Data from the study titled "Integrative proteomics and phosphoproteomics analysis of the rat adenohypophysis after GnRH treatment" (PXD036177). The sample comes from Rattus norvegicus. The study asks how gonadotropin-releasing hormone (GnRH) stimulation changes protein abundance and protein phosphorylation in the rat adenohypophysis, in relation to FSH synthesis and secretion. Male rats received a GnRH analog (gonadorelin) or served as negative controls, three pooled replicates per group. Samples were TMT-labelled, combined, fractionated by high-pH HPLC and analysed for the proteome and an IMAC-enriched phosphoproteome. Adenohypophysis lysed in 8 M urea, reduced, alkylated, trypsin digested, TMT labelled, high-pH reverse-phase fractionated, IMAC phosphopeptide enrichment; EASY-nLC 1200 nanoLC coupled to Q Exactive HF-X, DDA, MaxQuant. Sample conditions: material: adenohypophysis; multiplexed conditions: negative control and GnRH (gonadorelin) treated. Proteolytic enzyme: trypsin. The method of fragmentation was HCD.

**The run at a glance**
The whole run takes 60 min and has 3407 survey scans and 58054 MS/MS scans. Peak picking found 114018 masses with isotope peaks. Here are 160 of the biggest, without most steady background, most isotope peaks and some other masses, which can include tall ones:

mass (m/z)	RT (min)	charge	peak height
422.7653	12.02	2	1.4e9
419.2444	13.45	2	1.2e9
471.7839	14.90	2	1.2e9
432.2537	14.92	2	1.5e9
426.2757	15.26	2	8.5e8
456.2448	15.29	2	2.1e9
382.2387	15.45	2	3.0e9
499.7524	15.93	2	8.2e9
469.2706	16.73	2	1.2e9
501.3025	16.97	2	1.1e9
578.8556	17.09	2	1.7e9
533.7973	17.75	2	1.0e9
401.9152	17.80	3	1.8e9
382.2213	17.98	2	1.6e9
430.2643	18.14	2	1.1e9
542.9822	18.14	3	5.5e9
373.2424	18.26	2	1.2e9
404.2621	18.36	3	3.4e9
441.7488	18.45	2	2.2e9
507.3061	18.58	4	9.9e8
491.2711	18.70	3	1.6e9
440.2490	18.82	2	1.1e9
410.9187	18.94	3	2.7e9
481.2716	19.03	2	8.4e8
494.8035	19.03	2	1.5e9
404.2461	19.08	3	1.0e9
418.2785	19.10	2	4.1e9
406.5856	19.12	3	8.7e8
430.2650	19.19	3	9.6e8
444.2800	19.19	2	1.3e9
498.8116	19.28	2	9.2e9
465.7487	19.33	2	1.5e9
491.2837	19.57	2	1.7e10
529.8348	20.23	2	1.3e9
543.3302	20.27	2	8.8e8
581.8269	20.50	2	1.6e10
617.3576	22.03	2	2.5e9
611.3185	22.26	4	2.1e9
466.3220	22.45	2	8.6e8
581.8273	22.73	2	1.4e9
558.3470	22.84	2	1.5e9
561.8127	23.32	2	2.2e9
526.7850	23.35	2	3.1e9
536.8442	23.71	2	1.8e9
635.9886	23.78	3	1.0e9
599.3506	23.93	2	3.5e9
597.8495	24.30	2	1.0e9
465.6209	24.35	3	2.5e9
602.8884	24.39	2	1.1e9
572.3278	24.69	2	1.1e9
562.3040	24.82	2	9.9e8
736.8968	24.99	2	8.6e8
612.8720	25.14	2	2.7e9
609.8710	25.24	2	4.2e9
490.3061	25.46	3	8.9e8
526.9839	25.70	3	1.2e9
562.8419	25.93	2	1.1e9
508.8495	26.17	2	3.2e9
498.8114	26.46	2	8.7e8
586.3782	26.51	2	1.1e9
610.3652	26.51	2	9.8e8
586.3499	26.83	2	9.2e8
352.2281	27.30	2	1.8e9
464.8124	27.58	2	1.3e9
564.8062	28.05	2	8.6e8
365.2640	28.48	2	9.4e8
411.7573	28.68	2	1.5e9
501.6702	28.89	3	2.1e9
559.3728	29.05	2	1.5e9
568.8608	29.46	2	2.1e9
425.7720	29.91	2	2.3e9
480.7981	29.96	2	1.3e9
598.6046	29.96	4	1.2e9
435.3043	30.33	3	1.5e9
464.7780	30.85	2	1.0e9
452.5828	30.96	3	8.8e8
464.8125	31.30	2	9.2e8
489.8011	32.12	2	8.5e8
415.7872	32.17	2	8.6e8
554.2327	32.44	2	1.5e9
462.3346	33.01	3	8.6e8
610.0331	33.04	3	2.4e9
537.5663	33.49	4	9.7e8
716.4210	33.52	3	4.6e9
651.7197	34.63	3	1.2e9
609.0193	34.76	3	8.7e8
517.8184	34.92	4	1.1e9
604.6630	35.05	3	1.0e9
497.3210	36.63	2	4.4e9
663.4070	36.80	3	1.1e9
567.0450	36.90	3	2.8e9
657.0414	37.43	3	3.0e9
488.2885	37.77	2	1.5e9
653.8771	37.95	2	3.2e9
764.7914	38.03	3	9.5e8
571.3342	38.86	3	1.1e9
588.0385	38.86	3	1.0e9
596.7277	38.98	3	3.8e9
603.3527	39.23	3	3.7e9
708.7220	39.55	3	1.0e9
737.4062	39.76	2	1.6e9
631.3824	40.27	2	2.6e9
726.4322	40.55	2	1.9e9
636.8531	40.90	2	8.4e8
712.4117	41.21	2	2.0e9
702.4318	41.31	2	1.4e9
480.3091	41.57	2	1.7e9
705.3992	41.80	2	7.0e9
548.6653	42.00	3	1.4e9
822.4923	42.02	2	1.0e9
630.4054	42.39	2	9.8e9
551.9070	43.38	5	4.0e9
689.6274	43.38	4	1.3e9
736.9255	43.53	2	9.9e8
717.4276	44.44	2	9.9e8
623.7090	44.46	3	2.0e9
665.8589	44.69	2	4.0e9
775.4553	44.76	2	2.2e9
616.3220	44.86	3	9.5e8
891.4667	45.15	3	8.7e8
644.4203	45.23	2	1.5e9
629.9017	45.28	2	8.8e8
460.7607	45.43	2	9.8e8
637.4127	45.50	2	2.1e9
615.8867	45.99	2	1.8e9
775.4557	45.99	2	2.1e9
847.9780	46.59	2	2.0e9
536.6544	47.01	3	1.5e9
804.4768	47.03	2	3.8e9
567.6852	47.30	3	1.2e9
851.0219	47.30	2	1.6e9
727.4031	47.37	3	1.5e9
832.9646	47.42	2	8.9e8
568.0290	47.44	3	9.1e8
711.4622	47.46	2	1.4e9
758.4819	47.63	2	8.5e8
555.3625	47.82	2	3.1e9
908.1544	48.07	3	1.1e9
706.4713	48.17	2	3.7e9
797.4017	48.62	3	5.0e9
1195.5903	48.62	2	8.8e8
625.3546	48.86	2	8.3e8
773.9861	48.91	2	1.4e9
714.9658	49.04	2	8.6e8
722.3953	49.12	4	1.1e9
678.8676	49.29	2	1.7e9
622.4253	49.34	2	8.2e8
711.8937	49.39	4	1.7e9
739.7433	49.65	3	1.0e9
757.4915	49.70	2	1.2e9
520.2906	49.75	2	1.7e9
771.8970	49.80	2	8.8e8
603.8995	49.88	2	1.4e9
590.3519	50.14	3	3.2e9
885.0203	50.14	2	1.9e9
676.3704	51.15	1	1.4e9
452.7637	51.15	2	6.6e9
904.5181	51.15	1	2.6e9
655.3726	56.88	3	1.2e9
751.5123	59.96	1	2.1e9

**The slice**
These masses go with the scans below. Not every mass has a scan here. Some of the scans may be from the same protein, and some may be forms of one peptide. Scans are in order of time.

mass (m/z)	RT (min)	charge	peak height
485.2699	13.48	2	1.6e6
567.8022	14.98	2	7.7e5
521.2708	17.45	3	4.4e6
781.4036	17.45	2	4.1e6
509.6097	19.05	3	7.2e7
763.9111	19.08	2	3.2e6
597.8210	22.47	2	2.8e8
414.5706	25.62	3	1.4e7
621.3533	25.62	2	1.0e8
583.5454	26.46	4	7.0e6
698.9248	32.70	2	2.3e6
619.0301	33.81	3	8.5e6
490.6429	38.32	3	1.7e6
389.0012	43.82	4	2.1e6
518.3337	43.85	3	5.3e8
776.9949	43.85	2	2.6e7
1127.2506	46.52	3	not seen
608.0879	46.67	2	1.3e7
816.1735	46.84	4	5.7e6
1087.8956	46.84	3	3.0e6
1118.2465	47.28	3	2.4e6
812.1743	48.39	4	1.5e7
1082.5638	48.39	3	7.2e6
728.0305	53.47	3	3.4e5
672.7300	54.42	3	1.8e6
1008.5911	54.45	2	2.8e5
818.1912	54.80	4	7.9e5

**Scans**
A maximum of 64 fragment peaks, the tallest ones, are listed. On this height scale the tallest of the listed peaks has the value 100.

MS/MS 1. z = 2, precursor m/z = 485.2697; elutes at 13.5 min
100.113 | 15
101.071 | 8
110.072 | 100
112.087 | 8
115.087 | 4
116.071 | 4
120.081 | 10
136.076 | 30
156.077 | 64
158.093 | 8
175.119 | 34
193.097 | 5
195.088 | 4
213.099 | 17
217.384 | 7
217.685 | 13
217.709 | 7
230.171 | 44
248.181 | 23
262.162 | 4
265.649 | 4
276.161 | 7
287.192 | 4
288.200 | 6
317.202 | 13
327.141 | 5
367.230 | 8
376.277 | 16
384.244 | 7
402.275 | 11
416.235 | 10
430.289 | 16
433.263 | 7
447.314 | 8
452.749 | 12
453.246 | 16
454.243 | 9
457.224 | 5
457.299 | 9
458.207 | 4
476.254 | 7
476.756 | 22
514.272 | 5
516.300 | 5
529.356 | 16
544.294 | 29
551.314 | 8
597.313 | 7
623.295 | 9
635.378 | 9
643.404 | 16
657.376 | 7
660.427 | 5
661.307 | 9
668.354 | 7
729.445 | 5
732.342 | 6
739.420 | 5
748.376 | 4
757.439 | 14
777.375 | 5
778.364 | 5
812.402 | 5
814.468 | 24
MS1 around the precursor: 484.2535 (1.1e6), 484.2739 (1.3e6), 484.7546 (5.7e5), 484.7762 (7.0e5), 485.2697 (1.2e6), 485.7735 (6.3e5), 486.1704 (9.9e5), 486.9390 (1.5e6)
Fragment annotation: imm. H at 110.072 | y1 at 156.077 | y2-H2O at 195.088 | y2 at 213.099 | cleaved tag at 230.171 | b1 at 317.202 | y3 at 327.141 | b2 at 430.289 | p-NH3(2+) at 476.756 | b3 at 529.356 | b4 at 643.404 | a5 at 729.445 | b5-H2O at 739.420 | b5 at 757.439 | b6 at 814.468
Interpretation: [TMT6plex]-SIVNNGH, probability 98%
Source protein: Carbonic anhydrase 2 (Ca2, P27139)

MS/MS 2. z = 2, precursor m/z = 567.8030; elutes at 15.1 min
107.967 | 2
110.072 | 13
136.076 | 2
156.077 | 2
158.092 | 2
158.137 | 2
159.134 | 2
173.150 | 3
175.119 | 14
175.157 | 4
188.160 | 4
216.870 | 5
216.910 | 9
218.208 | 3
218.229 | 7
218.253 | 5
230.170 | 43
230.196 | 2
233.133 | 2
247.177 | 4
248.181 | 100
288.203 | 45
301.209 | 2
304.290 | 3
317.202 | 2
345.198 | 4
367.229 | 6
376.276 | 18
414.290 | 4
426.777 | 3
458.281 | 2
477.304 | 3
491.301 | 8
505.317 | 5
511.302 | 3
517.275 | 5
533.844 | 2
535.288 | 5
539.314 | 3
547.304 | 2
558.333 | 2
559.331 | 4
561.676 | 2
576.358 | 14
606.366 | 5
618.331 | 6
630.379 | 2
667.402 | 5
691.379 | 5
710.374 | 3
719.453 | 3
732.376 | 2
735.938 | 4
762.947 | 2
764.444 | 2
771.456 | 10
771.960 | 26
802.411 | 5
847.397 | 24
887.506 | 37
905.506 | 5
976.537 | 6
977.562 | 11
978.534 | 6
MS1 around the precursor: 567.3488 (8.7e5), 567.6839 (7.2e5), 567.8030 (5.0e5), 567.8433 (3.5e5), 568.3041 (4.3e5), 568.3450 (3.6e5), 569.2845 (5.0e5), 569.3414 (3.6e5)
Fragment annotation: y1-NH3 at 158.092 | y1 at 175.119 | cleaved tag at 230.170 | y2 at 288.203 | b1 at 317.202 | y4 at 517.275 | b4 at 618.331 | b5 at 732.376 | b6 at 847.397
Interpretation: [TMT6plex]-SVSDNDIR, probability 60%; alternatively something else, probability 40%
Source protein: Transitional endoplasmic reticulum ATPase (Vcp, P46462), if the peptide is right

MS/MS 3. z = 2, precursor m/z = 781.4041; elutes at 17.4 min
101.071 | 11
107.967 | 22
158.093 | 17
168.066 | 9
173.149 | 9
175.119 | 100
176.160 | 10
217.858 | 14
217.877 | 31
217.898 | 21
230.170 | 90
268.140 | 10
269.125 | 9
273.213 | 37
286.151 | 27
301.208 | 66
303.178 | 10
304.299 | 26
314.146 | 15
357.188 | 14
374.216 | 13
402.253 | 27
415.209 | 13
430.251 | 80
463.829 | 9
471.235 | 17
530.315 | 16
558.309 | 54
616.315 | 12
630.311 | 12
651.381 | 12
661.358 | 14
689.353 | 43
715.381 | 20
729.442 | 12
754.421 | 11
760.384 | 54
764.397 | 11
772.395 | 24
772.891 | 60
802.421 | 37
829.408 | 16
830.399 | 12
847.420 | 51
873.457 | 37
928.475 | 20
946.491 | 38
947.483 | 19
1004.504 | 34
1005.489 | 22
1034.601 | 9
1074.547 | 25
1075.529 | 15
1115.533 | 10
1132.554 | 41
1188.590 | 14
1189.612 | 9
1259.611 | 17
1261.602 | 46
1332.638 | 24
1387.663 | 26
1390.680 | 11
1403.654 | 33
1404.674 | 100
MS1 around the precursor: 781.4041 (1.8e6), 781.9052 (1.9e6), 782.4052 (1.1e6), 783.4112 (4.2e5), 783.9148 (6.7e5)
Fragment annotation: imm. Q at 101.071 | y1-NH3 at 158.093 | y1 at 175.119 | cleaved tag at 230.170 | a1 at 273.213 | y2-NH3 at 286.151 | b1 at 301.208 | y2 at 303.178 | int(QNA) at 314.146 | y3-NH3 at 357.188 | y3 at 374.216 | a2 at 402.253 | b2 at 430.251 | y4-NH3 at 471.235 | a3 at 530.315 | b3 at 558.309 | y5 at 616.315 | a4 at 661.358 | b4 at 689.353 | y6 at 715.381 | b5 at 760.384 | p-H2O(2+) at 772.395 | p-NH3(2+) at 772.891 | y7 at 802.421 | b6-H2O at 829.408 | b6-NH3 at 830.399 | b6 at 847.420 | y8 at 873.457 | b7-H2O at 928.475 | b7 at 946.491 | y9 at 1004.504 | b8 at 1074.547 | y10-NH3 at 1115.533 | y10 at 1132.554 | b9 at 1188.590 | b10 at 1259.611 | y11 at 1261.602 | b11 at 1387.663
Interpretation: [TMT6plex]-AEQMASVQNAQR, probability 99%
Source protein: Tight junction protein 2 (Tjp2, A0ABK0LFN1)

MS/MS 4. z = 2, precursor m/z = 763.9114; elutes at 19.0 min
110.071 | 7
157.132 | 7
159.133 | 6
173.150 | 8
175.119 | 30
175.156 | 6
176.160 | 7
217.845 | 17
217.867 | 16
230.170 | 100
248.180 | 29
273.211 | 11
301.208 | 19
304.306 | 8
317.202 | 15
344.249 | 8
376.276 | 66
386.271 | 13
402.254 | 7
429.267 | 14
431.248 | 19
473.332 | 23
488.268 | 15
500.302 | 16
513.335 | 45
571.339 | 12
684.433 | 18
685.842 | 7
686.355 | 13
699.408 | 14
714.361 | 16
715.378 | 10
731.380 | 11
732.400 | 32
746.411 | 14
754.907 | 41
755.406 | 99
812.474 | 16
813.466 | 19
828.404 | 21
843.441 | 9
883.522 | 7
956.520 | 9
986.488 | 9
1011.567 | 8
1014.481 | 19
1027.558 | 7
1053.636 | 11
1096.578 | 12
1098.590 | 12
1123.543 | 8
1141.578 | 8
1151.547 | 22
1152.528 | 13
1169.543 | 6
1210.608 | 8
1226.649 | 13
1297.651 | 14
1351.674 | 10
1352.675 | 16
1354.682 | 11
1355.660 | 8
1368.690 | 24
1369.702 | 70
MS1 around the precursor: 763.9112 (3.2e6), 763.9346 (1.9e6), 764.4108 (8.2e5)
Fragment annotation: imm. H at 110.071 | cleaved tag at 230.170 | b1 at 317.202 | y1 at 376.276 | b2 at 431.248 | b3 at 488.268 | y2 at 513.335 | y3 at 699.408 | b5 at 714.361 | p-H2O(2+) at 754.907 | p-NH3(2+) at 755.406 | y4 at 813.466 | b6 at 828.404 | a7 at 986.488 | b7 at 1014.481 | y7 at 1096.578 | a8 at 1123.543 | b8 at 1151.547 | y8 at 1210.608
Interpretation: [TMT6plex]-SNGPENWHK[TMT6plex], probability 99%
Source protein: Carbonic anhydrase 2 (Ca2, P27139)

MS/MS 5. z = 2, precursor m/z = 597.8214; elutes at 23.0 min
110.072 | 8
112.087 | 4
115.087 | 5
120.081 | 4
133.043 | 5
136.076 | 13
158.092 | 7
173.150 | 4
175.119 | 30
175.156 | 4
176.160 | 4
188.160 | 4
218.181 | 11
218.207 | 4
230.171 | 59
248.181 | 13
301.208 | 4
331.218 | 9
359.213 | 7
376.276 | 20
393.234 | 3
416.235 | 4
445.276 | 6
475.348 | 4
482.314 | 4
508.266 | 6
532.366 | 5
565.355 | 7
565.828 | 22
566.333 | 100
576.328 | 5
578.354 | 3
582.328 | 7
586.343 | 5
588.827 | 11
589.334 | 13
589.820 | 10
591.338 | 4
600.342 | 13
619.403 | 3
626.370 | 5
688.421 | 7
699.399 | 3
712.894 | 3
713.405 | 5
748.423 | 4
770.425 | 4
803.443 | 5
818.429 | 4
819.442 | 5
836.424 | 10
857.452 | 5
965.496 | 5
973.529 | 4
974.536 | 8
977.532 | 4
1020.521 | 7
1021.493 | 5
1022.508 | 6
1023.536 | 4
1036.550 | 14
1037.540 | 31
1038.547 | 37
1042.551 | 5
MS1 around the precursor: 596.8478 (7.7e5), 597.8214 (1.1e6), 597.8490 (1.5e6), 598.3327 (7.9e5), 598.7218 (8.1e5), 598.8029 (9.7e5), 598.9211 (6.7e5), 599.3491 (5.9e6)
Fragment annotation: imm. R-NH3 at 112.087 | imm. Y at 136.076 | y1-NH3 at 158.092 | y1 at 175.119 | cleaved tag at 230.171 | a1 at 331.218 | b1 at 359.213 | b2 at 416.235 | b4 at 626.370 | b5 at 713.405 | b6 at 770.425 | y8 at 836.424 | b7 at 857.452 | b8 at 1020.521
Interpretation: [TMT6plex]-EGPLSGSYR, probability 99%
Source protein: Carbonic anhydrase 2 (Ca2, P27139)

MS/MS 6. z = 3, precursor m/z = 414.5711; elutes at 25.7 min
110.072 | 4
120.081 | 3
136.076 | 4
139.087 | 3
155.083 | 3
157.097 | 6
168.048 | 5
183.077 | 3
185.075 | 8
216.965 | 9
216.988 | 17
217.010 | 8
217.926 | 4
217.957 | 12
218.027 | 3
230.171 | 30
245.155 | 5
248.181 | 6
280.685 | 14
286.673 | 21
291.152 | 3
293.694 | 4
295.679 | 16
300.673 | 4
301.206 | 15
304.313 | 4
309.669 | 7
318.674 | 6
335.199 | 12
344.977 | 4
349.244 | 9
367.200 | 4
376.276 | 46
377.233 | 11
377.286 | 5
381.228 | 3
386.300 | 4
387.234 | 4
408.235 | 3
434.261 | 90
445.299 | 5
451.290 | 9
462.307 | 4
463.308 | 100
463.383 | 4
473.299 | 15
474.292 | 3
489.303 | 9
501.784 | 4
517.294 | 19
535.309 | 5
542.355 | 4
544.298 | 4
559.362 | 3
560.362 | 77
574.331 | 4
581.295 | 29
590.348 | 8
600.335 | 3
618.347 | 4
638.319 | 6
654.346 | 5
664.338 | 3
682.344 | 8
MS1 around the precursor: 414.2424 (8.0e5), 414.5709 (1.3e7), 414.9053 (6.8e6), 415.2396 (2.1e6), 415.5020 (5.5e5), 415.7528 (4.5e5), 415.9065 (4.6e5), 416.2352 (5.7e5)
Fragment annotation: imm. F at 120.081 | cleaved tag at 230.171 | y3(2+) at 280.685 | a1 at 349.244 | y1 at 376.276 | b2 at 434.261 | y2-H2O at 445.299 | y2 at 463.308 | b3-CH4SO at 517.294 | y3-H2O at 542.355 | y3 at 560.362 | b3 at 581.295 | b4-CH4SO at 618.347 | a4 at 654.346 | b4-H2O at 664.338 | b4 at 682.344
Interpretation: [TMT6plex]-FGM[Oxidation]TPSK[TMT6plex], probability 99%
Source protein: Transitional endoplasmic reticulum ATPase (Vcp, P46462)

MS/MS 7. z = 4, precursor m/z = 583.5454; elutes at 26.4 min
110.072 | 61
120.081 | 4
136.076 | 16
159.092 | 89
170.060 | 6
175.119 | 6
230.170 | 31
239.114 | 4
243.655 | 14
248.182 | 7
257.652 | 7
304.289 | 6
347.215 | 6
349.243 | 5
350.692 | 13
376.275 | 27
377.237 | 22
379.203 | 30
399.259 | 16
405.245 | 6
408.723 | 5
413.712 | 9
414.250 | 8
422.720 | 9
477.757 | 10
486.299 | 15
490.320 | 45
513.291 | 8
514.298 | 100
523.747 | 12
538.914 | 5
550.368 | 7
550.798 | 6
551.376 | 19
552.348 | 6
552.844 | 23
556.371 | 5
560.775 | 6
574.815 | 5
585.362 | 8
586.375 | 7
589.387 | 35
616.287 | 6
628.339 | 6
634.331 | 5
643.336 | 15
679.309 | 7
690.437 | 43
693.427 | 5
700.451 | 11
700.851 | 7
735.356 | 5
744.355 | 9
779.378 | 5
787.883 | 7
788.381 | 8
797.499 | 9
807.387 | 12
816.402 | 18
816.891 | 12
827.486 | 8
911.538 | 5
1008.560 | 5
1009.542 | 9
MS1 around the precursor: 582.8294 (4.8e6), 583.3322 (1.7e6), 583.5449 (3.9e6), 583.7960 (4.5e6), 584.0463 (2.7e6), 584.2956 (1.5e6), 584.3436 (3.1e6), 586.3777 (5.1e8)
Fragment annotation: imm. H at 110.072 | imm. F at 120.081 | imm. W at 159.092 | cleaved tag at 230.170 | int(HT) at 239.114 | b2(2+) at 257.652 | a1 at 349.243 | b3(2+) at 350.692 | y1 at 376.275 | b1 at 377.237 | b4(2+) at 379.203 | y5-H2O(2+) at 405.245 | b5-H2O(2+) at 413.712 | y5(2+) at 414.250 | b5(2+) at 422.720 | a2 at 486.299 | y2 at 490.320 | b2 at 514.298 | b7(2+) at 523.747 | y8(2+) at 550.798 | y3 at 589.387 | b9(2+) at 616.287 | y10-H2O(2+) at 634.331 | y10(2+) at 643.336 | b11-H2O(2+) at 679.309 | y4 at 690.437 | y11(2+) at 700.851 | y12-H2O(2+) at 735.356 | y13(2+) at 787.883 | y13(2+) 13C at 788.381 | y14-H2O(2+) at 807.387 | y5 at 827.486
Interpretation: [TMT6plex]-FHWGSSDGQGSEHTVNK[TMT6plex], probability 99%
Source protein: Carbonic anhydrase 2 (Ca2, P27139)

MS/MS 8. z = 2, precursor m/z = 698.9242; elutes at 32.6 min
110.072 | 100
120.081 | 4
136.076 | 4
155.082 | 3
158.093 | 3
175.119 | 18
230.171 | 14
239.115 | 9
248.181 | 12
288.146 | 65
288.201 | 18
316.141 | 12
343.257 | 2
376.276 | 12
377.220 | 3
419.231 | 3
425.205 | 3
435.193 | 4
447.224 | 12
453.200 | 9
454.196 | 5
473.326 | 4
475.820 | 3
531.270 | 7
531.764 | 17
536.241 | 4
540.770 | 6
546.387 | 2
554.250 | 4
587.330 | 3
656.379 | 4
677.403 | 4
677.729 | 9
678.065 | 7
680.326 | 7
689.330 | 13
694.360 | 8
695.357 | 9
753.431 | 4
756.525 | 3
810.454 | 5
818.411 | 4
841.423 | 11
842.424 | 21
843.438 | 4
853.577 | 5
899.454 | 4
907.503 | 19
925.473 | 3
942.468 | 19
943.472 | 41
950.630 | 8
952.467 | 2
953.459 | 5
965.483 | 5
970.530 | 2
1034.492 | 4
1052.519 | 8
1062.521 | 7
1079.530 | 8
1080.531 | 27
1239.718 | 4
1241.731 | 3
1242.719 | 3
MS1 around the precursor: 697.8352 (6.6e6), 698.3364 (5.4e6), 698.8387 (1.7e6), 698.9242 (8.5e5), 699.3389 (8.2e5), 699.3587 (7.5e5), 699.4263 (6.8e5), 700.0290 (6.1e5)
Fragment annotation: cleaved tag at 230.171 | y1 at 376.276 | a2 at 419.231 | b2 at 447.224 | y7(2+) at 475.820 | y3 at 546.387 | y5 at 756.525 | y6 at 853.577 | y7 at 950.630
Interpretation: [TMT6plex]-GC[Carbamidomethyl]PPPIAVK[TMT6plex], probability 65%; alternatively something else, probability 35%
Source protein: Tight junction protein 2 (Tjp2, A0ABK0LFN1), if the peptide is right

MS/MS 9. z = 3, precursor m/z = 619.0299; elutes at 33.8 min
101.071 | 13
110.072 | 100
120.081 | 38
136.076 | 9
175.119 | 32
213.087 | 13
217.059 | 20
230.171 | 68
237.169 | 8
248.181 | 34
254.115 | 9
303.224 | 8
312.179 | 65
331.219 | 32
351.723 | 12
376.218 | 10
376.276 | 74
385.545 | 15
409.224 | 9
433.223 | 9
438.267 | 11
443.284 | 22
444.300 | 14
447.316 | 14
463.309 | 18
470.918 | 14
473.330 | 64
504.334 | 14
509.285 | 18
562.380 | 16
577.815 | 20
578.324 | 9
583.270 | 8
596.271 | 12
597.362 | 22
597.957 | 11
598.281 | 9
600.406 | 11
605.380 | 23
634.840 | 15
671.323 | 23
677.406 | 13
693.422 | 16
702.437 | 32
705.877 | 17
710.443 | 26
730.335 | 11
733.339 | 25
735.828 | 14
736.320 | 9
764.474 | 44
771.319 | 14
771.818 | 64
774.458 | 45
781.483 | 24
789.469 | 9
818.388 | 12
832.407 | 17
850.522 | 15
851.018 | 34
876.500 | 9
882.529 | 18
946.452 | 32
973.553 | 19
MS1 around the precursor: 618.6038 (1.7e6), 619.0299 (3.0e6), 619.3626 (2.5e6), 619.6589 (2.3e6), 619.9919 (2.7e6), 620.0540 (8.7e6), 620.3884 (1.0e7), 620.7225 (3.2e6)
Fragment annotation: imm. Q at 101.071 | cleaved tag at 230.171 | y4(2+) at 351.723 | y1 at 376.276 | b2 at 443.284 | y2 at 504.334 | b4 at 597.362 | int(PSSPTQ) at 598.281 | y3 at 605.380 | b5-NH3 at 693.422 | y4 at 702.437 | b5 at 710.443 | b6 at 781.483 | y5 at 789.469 | y6 at 876.500 | b7 at 882.529 | y7 at 973.553
Interpretation: [TMT6plex]-NVPGLATPSSPTQK[TMT6plex], probability 99%
Source protein: Protein phosphatase 6, regulatory subunit 2 (Ppp6r2, A0A0G2JV49)

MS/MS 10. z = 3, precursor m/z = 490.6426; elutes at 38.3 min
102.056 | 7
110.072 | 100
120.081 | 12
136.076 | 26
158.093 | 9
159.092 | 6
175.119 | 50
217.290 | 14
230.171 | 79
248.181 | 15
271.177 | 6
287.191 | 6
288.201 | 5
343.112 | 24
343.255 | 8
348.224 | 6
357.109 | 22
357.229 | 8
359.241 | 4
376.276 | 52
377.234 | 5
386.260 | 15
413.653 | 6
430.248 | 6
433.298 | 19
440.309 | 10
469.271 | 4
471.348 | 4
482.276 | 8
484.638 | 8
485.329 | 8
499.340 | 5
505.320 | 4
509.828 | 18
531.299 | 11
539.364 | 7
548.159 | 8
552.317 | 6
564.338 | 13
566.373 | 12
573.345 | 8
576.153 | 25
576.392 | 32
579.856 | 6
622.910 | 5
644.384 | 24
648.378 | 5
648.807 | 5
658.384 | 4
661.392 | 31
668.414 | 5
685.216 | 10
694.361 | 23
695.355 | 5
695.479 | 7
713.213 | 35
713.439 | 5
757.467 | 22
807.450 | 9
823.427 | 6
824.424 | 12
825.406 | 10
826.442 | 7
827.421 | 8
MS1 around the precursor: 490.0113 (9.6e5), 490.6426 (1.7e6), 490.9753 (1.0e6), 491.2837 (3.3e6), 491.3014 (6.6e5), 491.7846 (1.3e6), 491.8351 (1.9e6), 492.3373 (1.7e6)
Fragment annotation: imm. E at 102.056 | imm. H at 110.072 | cleaved tag at 230.171 | b1 at 343.255 | y4-H2O(2+) at 348.224 | y4(2+) at 357.229 | y1 at 376.276 | y2-H2O at 471.348 | b7-H2O(2+) at 482.276 | p-H2O(3+) at 484.638 | y8(2+) at 564.338 | b3 at 573.345 | y3 at 576.392 | b4 at 644.384 | b5 at 757.467
Interpretation: [TMT6plex]-ITEALHSIK[TMT6plex], probability 99%
Source protein: Carbonic anhydrase 2 (Ca2, P27139)

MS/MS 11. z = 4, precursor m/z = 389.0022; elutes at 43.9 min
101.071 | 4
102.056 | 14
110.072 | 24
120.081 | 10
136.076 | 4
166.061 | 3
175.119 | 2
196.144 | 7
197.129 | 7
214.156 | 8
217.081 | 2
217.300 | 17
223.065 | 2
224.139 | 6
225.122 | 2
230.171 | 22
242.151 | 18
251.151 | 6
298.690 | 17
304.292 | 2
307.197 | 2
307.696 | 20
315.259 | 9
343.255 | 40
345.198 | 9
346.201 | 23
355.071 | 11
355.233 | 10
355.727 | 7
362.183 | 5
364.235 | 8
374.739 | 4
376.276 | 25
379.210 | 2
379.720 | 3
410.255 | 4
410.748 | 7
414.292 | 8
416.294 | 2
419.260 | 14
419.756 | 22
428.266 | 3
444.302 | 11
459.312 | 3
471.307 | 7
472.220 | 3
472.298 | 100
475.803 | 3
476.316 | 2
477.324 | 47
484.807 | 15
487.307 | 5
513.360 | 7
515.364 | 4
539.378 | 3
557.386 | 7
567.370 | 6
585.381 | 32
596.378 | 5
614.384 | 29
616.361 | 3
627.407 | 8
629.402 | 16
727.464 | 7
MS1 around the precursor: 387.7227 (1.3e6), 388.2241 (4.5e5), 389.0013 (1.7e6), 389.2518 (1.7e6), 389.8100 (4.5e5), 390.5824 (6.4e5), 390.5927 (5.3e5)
Fragment annotation: imm. Q at 101.071 | imm. E at 102.056 | imm. H at 110.072 | int(LQ-CO) at 214.156 | cleaved tag at 230.171 | int(LQ) at 242.151 | int(IH) at 251.151 | y3-H2O(2+) at 298.690 | y3(2+) at 307.696 | a1 at 315.259 | b1 at 343.255 | y4-H2O(2+) at 355.233 | y4-NH3(2+) at 355.727 | y4(2+) at 364.235 | y1 at 376.276 | int(QIH) at 379.210 | y5-H2O(2+) at 419.260 | y5-NH3(2+) at 419.756 | y5(2+) at 428.266 | a2 at 444.302 | y2-H2O at 459.312 | b2 at 472.298 | y6-H2O(2+) at 475.803 | y2 at 477.324 | y6(2+) at 484.807 | a3 at 557.386 | b3-H2O at 567.370 | b3 at 585.381 | y3-H2O at 596.378 | y3 at 614.384 | y4 at 727.464
Interpretation: [TMT6plex]-LEILQIHTK[TMT6plex], probability 99%
Source protein: Transitional endoplasmic reticulum ATPase (Vcp, P46462)

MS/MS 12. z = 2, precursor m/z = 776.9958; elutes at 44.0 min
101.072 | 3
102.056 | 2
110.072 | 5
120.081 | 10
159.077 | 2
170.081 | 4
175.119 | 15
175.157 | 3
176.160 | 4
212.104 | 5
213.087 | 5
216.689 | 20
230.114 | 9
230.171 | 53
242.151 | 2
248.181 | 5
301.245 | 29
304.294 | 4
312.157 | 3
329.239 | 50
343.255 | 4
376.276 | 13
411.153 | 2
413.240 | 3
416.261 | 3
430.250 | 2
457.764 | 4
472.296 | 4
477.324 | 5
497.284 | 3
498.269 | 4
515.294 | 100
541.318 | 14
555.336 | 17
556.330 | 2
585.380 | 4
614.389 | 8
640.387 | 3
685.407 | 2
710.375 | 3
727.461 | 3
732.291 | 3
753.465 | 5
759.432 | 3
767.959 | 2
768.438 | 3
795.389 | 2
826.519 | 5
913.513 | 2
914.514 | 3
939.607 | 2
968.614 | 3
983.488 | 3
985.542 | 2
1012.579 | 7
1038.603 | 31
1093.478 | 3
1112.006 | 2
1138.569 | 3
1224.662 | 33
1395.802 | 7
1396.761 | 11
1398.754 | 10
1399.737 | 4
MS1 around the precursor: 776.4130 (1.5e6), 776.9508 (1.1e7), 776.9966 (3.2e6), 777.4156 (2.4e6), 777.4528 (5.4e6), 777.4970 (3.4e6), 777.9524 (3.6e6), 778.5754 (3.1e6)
The same neutral mass as scan 11, at another charge and at about the same time. Shared peaks include that scan's b1, b2, b3, y1, y2, y3 and y4.
Fragment annotation: imm. Q at 101.072 | imm. E at 102.056 | imm. H at 110.072 | cleaved tag at 230.171 | b1 at 343.255 | y1 at 376.276 | b2 at 472.296 | y2 at 477.324 | b3 at 585.380 | y3 at 614.389 | y4 at 727.461 | b5 at 826.519 | b6 at 939.607 | y6 at 968.614
Interpretation: [TMT6plex]-LEILQIHTK[TMT6plex], probability 90%
Source protein: Transitional endoplasmic reticulum ATPase (Vcp, P46462)
Apparently also in the isolation window: [TMT6plex]-YC[Carbamidomethyl]LELTEAGLR, charge 2, m/z 777.42; its peaks: y1 at 175.119 | y4 at 416.261 | y7 at 759.432 | b4 at 795.389 | b7 at 1138.569

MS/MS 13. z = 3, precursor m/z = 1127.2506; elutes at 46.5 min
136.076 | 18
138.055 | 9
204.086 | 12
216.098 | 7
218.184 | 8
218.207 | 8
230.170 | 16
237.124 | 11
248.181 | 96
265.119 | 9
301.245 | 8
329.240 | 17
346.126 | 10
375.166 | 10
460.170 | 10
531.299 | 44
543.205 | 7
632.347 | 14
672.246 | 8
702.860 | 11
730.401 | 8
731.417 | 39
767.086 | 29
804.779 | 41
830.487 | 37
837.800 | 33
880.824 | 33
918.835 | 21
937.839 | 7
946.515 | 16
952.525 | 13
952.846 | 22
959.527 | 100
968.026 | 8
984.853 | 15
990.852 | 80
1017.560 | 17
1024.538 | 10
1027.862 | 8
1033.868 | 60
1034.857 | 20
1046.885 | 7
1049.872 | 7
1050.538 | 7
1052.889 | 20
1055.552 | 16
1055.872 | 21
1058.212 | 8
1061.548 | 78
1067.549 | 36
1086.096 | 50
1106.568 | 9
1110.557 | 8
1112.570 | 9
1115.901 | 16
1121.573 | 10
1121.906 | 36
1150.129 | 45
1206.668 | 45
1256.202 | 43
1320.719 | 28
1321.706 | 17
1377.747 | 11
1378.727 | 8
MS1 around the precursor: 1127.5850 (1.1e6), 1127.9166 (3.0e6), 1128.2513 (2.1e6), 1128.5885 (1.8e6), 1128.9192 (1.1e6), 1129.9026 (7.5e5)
Fragment annotation: nothing assigned
Interpretation: no confident match

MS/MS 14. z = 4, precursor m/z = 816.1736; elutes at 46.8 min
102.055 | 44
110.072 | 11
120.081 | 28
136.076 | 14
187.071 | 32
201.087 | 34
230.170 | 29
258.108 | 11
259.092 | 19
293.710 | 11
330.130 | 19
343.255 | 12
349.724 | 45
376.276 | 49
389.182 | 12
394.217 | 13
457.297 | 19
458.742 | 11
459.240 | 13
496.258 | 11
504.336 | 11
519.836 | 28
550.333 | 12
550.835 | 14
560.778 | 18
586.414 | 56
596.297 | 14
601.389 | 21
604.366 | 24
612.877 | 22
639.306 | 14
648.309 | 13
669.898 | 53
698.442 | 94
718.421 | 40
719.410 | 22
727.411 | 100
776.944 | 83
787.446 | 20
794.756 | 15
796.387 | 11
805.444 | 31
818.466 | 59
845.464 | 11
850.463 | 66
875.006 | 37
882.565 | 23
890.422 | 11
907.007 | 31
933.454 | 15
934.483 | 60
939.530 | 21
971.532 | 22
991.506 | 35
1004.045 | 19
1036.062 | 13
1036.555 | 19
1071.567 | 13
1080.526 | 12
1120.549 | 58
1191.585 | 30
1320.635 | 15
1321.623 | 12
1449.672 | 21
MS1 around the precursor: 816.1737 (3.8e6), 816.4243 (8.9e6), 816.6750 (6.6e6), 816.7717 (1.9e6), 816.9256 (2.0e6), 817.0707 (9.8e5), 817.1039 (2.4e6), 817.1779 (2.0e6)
Fragment annotation: imm. E at 102.055 | imm. F at 120.081 | int(EG) at 187.071 | int(EA) at 201.087 | cleaved tag at 230.170 | int(GEA) at 258.108 | int(EE) at 259.092 | y3(2+) at 293.710 | int(EAE) at 330.130 | b1 at 343.255 | y1 at 376.276 | b2 at 457.297 | y7(2+) at 519.836 | y3 at 586.414 | b3 at 604.366 | y8(2+) at 612.877 | y9(2+) at 669.898 | y10(2+) at 727.411 | y11(2+) at 776.944 | b5 at 805.444 | y12-CH4SO(2+) at 818.466 | y12(2+) at 850.463 | y13-CH4SO(2+) at 875.006 | y6 at 882.565 | y13(2+) at 907.007 | b6 at 934.483 | y14-CH4SO(2+) at 939.530 | y14(2+) at 971.532 | b7 at 991.506 | y16(2+) at 1071.567 | b8 at 1120.549 | b9 at 1191.585 | b10 at 1320.635 | b11 at 1449.672
Interpretation: [TMT6plex]-LNFNSEGEAEELM[Oxidation]VDNWRPAQPLK[TMT6plex], probability 99%
Source protein: Carbonic anhydrase 2 (Ca2, P27139)

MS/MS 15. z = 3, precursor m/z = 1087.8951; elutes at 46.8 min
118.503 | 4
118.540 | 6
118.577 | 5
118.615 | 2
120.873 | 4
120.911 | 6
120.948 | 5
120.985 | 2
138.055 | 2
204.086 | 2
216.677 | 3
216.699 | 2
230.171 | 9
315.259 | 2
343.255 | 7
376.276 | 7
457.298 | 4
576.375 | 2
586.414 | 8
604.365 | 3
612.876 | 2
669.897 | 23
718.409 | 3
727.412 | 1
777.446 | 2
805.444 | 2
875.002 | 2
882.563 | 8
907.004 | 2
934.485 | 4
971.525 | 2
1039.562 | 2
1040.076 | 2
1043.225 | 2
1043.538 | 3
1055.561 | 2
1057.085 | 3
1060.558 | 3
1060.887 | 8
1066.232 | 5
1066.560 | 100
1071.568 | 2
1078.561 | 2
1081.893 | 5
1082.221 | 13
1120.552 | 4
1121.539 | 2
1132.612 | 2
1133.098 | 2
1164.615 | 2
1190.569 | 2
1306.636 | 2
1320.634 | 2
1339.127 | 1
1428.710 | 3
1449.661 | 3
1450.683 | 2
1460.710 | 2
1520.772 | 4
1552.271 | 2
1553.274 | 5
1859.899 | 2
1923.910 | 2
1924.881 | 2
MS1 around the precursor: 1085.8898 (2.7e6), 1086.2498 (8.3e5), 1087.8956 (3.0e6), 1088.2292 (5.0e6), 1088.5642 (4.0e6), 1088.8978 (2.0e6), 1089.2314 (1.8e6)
The same neutral mass as scan 14, at another charge and at about the same time. Recurring here: that scan's y3, y6, y8(2+), y9(2+), y10(2+), y13(2+), y14(2+) and y16(2+).
Fragment annotation: cleaved tag at 230.171 | a1 at 315.259 | b1 at 343.255 | y1 at 376.276 | b2 at 457.298 | a3 at 576.375 | y3 at 586.414 | b3 at 604.365 | y8(2+) at 612.876 | y9(2+) at 669.897 | b4 at 718.409 | y10(2+) at 727.412 | a5 at 777.446 | b5 at 805.444 | y13-CH4SO(2+) at 875.002 | y6 at 882.563 | y13(2+) at 907.004 | b6 at 934.485 | y14(2+) at 971.525 | y16-CH4SO(2+) at 1039.562 | p-CH4SO(3+) at 1066.560 | y16(2+) at 1071.568 | p-H2O(3+) at 1081.893 | p-NH3(3+) at 1082.221 | b8 at 1120.552 | b18(2+) at 1190.569 | b10 at 1320.634 | b11 at 1449.661 | b15-CH4SO at 1859.899
Interpretation: [TMT6plex]-LNFNSEGEAEELM[Oxidation]VDNWRPAQPLK[TMT6plex], probability 99%
Source protein: Carbonic anhydrase 2 (Ca2, P27139)

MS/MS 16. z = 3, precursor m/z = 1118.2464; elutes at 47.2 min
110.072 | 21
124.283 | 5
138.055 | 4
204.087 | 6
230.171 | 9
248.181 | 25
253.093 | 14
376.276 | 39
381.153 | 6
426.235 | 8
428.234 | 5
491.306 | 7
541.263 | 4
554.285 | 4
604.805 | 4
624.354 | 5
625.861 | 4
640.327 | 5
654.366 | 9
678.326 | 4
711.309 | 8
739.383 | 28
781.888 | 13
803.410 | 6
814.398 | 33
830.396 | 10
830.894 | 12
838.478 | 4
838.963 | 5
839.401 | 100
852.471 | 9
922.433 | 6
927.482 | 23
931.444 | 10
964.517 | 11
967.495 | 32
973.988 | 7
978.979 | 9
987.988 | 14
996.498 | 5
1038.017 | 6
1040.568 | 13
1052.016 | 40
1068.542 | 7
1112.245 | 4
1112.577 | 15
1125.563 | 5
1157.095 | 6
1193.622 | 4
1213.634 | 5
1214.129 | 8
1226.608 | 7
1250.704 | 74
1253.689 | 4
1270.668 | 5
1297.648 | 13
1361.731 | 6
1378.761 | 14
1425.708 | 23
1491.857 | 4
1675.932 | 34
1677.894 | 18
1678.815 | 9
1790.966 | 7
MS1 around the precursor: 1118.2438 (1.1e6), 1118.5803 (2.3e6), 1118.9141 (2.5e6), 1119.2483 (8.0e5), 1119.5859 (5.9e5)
Fragment annotation: imm. H at 110.072 | cleaved tag at 230.171 | int(HD) at 253.093 | y1 at 376.276 | int(QHD) at 381.153 | int(PSLQ) at 426.235 | b2 at 428.234 | y2 at 491.306 | b4 at 624.354 | y8(2+) at 625.861 | y3 at 654.366 | b5 at 739.383 | b13(2+) at 781.888 | y4 at 814.398 | b14-H2O(2+) at 830.396 | b14-NH3(2+) at 830.894 | y12(2+) at 838.478 | b14(2+) at 839.401 | b6 at 852.471 | b16-H2O(2+) at 922.433 | y5 at 927.482 | b16(2+) at 931.444 | y14(2+) at 964.517 | b7 at 967.495 | b17-H2O(2+) at 978.979 | b17(2+) at 987.988 | y6 at 1040.568 | b18(2+) at 1052.016 | b8 at 1068.542 | p-H2O(3+) at 1112.245 | p-NH3(3+) at 1112.577 | b9 at 1125.563 | y19(2+) at 1193.622 | b21(2+) at 1213.634 | b21(2+) 13C at 1214.129 | b10 at 1226.608 | y8 at 1250.704 | b11 at 1297.648 | y9-NH3 at 1361.731 | y9 at 1378.761 | b12 at 1425.708 | y10 at 1491.857 | y12 at 1675.932 | y13 at 1790.966
Interpretation: [TMT6plex]-Q[Ammonia-loss]SPVDIDTGTAQHDPSLQPLLIC[Carbamidomethyl]YDK[TMT6plex], probability 70%; alternatively something else, probability 30%
Source protein: Carbonic anhydrase 2 (Ca2, P27139), if the peptide is right

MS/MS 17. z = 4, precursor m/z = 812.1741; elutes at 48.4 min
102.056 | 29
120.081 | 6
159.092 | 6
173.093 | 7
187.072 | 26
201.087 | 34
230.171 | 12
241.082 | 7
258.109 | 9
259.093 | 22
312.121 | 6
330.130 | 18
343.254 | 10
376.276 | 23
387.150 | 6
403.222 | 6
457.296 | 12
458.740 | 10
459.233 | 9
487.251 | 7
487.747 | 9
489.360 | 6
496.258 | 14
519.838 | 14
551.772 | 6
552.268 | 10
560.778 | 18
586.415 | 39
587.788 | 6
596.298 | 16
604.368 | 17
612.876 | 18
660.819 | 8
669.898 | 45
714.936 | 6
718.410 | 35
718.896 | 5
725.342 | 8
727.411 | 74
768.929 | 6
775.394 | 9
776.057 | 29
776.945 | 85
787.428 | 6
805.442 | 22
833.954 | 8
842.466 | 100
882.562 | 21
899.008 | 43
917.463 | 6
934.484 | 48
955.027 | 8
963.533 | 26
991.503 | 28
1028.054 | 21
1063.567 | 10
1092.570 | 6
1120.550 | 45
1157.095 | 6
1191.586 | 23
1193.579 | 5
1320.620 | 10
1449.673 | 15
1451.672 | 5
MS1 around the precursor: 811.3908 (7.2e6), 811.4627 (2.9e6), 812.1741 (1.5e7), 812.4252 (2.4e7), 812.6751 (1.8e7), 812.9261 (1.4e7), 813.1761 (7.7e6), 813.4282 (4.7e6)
Relative to scan 15, the neutral mass is about 16.00 Da lighter. Shared peaks include that scan's b10, b11, y1, y3, y6, y8(2+), y9(2+) and y10(2+). Moved by the same mass, divided by the ion's charge: that scan's y13(2+) to 899.008, y14(2+) to 963.533, y16(2+) to 1063.567.
Fragment annotation: imm. E at 102.056 | imm. F at 120.081 | imm. W at 159.092 | int(EA-CO) at 173.093 | int(EG) at 187.072 | int(EA) at 201.087 | cleaved tag at 230.171 | int(EE-H2O) at 241.082 | int(GEA) at 258.109 | int(EE) at 259.093 | int(EAE-H2O) at 312.121 | int(EAE) at 330.130 | b1 at 343.254 | y1 at 376.276 | int(EGEA) at 387.150 | b2 at 457.296 | y2 at 489.360 | y7(2+) at 519.838 | y3 at 586.415 | b3 at 604.368 | y8(2+) at 612.876 | y9(2+) at 669.898 | b4 at 718.410 | y10-NH3(2+) at 718.896 | y10(2+) at 727.411 | y11(2+) at 776.945 | b5-H2O at 787.428 | b5 at 805.442 | y12-NH3(2+) at 833.954 | y12(2+) at 842.466 | y6 at 882.562 | y13(2+) at 899.008 | b6-NH3 at 917.463 | b6 at 934.484 | y14(2+) at 963.533 | b7 at 991.503 | y15(2+) at 1028.054 | y16(2+) at 1063.567 | b8 at 1120.550 | b9 at 1191.586 | b10 at 1320.620 | b11 at 1449.673
Interpretation: [TMT6plex]-LNFNSEGEAEELMVDNWRPAQPLK[TMT6plex], probability 99%
Source protein: Carbonic anhydrase 2 (Ca2, P27139)

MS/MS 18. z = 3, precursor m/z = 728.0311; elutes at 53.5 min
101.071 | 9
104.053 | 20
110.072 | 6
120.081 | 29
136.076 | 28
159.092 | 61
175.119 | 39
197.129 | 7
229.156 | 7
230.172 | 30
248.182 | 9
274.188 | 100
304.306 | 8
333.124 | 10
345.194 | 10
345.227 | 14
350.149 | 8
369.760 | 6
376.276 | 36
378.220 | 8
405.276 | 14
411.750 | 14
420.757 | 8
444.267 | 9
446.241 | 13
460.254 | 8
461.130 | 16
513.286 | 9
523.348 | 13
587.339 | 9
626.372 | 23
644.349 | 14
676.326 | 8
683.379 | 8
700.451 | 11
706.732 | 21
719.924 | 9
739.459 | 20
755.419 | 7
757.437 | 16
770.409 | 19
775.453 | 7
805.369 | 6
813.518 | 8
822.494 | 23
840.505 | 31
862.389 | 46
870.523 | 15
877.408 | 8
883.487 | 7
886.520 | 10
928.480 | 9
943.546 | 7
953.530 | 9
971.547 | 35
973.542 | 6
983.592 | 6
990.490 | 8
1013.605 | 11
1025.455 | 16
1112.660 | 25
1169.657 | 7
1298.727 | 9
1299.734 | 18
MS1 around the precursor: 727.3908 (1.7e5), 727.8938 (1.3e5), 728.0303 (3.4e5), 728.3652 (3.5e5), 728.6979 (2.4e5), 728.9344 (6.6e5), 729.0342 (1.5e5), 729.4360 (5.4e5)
Fragment annotation: imm. M at 104.053 | imm. F at 120.081 | imm. W at 159.092 | y1 at 175.119 | cleaved tag at 230.172 | y2 at 274.188 | int(W[Oxidation]F) at 350.149 | y4 at 460.254 | b3 at 513.286 | b4 at 626.372 | y6 at 676.326 | b5 at 739.459 | y7 at 805.369 | b6-H2O at 822.494 | b6 at 840.505 | y8 at 862.389 | a7 at 943.546 | b7-H2O at 953.530 | b7 at 971.547
Interpretation: [TMT6plex]-GPELLTMW[Oxidation]FGESEAN[Deamidated]VR, probability 98%
Source protein: Transitional endoplasmic reticulum ATPase (Vcp, P46462)

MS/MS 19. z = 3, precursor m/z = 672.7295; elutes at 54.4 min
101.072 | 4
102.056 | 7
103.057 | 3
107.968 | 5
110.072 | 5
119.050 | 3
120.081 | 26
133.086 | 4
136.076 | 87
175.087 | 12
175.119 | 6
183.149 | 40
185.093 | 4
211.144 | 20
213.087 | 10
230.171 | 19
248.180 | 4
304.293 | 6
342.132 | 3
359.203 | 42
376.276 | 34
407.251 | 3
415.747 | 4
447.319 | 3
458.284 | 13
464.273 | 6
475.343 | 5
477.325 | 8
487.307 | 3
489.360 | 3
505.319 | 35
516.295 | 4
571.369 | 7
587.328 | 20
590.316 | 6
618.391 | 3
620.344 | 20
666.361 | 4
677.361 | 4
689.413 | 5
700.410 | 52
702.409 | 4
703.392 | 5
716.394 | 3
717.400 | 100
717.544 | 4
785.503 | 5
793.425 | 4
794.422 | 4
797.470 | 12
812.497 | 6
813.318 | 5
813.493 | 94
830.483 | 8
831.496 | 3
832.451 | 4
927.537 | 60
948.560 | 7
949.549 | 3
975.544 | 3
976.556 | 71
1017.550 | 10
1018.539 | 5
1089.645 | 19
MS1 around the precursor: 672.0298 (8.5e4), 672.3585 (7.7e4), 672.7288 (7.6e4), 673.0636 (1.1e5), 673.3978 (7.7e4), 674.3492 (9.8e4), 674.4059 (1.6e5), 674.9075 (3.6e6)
Fragment annotation: imm. E at 102.056 | imm. Y at 136.076 | int(IP-CO) at 183.149 | int(PD-CO) at 185.093 | int(IP) at 211.144 | int(PD) at 213.087 | cleaved tag at 230.171 | int(PDE) at 342.132 | y4(2+) at 359.203 | y1 at 376.276 | y5(2+) at 415.747 | b2 at 458.284 | y6(2+) at 464.273 | y2-H2O at 487.307 | y2 at 505.319 | b3 at 587.328 | y3 at 620.344 | b4 at 700.410 | y4 at 717.400 | a5 at 785.503 | b5 at 813.493 | y5 at 830.483 | y6 at 927.537 | a6 at 948.560 | b6 at 976.556 | b7 at 1089.645
Interpretation: [TMT6plex]-LDQ[Deamidated]LIYIPLPDEK[TMT6plex], probability 99%
Source protein: Transitional endoplasmic reticulum ATPase (Vcp, P46462)

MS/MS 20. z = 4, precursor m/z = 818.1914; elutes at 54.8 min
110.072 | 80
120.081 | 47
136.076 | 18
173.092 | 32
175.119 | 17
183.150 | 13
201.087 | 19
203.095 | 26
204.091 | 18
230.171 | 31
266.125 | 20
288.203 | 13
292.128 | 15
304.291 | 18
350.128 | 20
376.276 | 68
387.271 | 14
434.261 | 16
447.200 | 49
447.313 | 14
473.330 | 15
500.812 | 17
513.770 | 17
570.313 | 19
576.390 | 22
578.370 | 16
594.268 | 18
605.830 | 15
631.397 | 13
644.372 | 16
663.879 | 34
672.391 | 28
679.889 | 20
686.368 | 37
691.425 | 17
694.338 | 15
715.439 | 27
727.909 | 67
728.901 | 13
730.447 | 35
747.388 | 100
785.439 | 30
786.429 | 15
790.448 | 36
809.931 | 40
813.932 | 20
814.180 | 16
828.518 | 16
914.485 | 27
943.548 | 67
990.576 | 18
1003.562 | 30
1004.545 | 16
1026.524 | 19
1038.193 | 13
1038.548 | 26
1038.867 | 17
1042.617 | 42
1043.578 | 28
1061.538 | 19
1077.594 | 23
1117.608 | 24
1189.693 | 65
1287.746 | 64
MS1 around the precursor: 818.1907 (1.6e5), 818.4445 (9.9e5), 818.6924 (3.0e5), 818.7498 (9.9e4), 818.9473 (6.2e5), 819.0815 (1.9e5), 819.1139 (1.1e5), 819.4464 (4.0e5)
Fragment annotation: nothing assigned
Interpretation: unassigned
Seems to contain ions of: [TMT6plex]-ENVNVEEM[Oxidation]FNC[Carbamidomethyl]ITELVLR, charge 3, m/z 818.75; its peaks: y1 at 175.119 | y2 at 288.203 | y3 at 387.271 | b4 at 686.368 | y6 at 730.447 | b5 at 785.439 | y8 at 1003.562 | y9 at 1117.608

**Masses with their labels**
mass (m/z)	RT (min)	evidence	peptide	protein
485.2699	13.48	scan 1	[TMT6plex]-SIVNNGH	Ca2
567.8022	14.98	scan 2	[TMT6plex]-SVSDNDIR (uncertain)	Vcp, if the peptide is right
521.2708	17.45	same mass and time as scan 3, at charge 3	[TMT6plex]-AEQMASVQNAQR	Tjp2
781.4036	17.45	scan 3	[TMT6plex]-AEQMASVQNAQR	Tjp2
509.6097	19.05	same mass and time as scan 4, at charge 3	[TMT6plex]-SNGPENWHK[TMT6plex]	Ca2
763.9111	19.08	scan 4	[TMT6plex]-SNGPENWHK[TMT6plex]	Ca2
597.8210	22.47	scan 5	[TMT6plex]-EGPLSGSYR	Ca2
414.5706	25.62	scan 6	[TMT6plex]-FGM[Oxidation]TPSK[TMT6plex]	Vcp
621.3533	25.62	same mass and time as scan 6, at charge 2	[TMT6plex]-FGM[Oxidation]TPSK[TMT6plex]	Vcp
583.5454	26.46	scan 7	[TMT6plex]-FHWGSSDGQGSEHTVNK[TMT6plex]	Ca2
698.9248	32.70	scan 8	[TMT6plex]-GC[Carbamidomethyl]PPPIAVK[TMT6plex] (uncertain)	Tjp2, if the peptide is right
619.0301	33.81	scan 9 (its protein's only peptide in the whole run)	[TMT6plex]-NVPGLATPSSPTQK[TMT6plex]	Ppp6r2 (rests on one peptide)
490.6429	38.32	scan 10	[TMT6plex]-ITEALHSIK[TMT6plex]	Ca2
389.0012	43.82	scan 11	[TMT6plex]-LEILQIHTK[TMT6plex]	Vcp
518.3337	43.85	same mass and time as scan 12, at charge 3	[TMT6plex]-LEILQIHTK[TMT6plex]	Vcp
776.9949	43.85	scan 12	[TMT6plex]-LEILQIHTK[TMT6plex]	Vcp
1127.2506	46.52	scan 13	unassigned	-
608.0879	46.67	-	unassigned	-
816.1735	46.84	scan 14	[TMT6plex]-LNFNSEGEAEELM[Oxidation]VDNWRPAQPLK[TMT6plex]	Ca2
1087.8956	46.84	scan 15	[TMT6plex]-LNFNSEGEAEELM[Oxidation]VDNWRPAQPLK[TMT6plex]	Ca2
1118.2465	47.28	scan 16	[TMT6plex]-Q[Ammonia-loss]SPVDIDTGTAQHDPSLQPLLIC[Carbamidomethyl]YDK[TMT6plex] (uncertain)	Ca2, if the peptide is right
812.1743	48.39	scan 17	[TMT6plex]-LNFNSEGEAEELMVDNWRPAQPLK[TMT6plex]	Ca2
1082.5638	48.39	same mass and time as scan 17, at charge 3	[TMT6plex]-LNFNSEGEAEELMVDNWRPAQPLK[TMT6plex]	Ca2
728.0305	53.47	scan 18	[TMT6plex]-GPELLTMW[Oxidation]FGESEAN[Deamidated]VR	Vcp
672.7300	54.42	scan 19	[TMT6plex]-LDQ[Deamidated]LIYIPLPDEK[TMT6plex]	Vcp
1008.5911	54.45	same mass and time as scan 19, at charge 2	[TMT6plex]-LDQ[Deamidated]LIYIPLPDEK[TMT6plex]	Vcp
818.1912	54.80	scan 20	unassigned	-

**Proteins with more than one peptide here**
- Scans 1, 4, 5, 7, 10, 14, 15 and 17: 6 peptides of Carbonic anhydrase 2 (Ca2, P27139). These scans cover residues 10-18, 58-64, 81-89, 95-111, 159-167 and 228-251 of its 260 residues. Scan 16 may belong here too.
- Scans 6, 11, 12, 18 and 19: 4 peptides of Transitional endoplasmic reticulum ATPase (Vcp, P46462). These scans cover residues 378-386, 506-512, 544-560 and 639-651 of its 806 residues. Scan 2 may belong here too.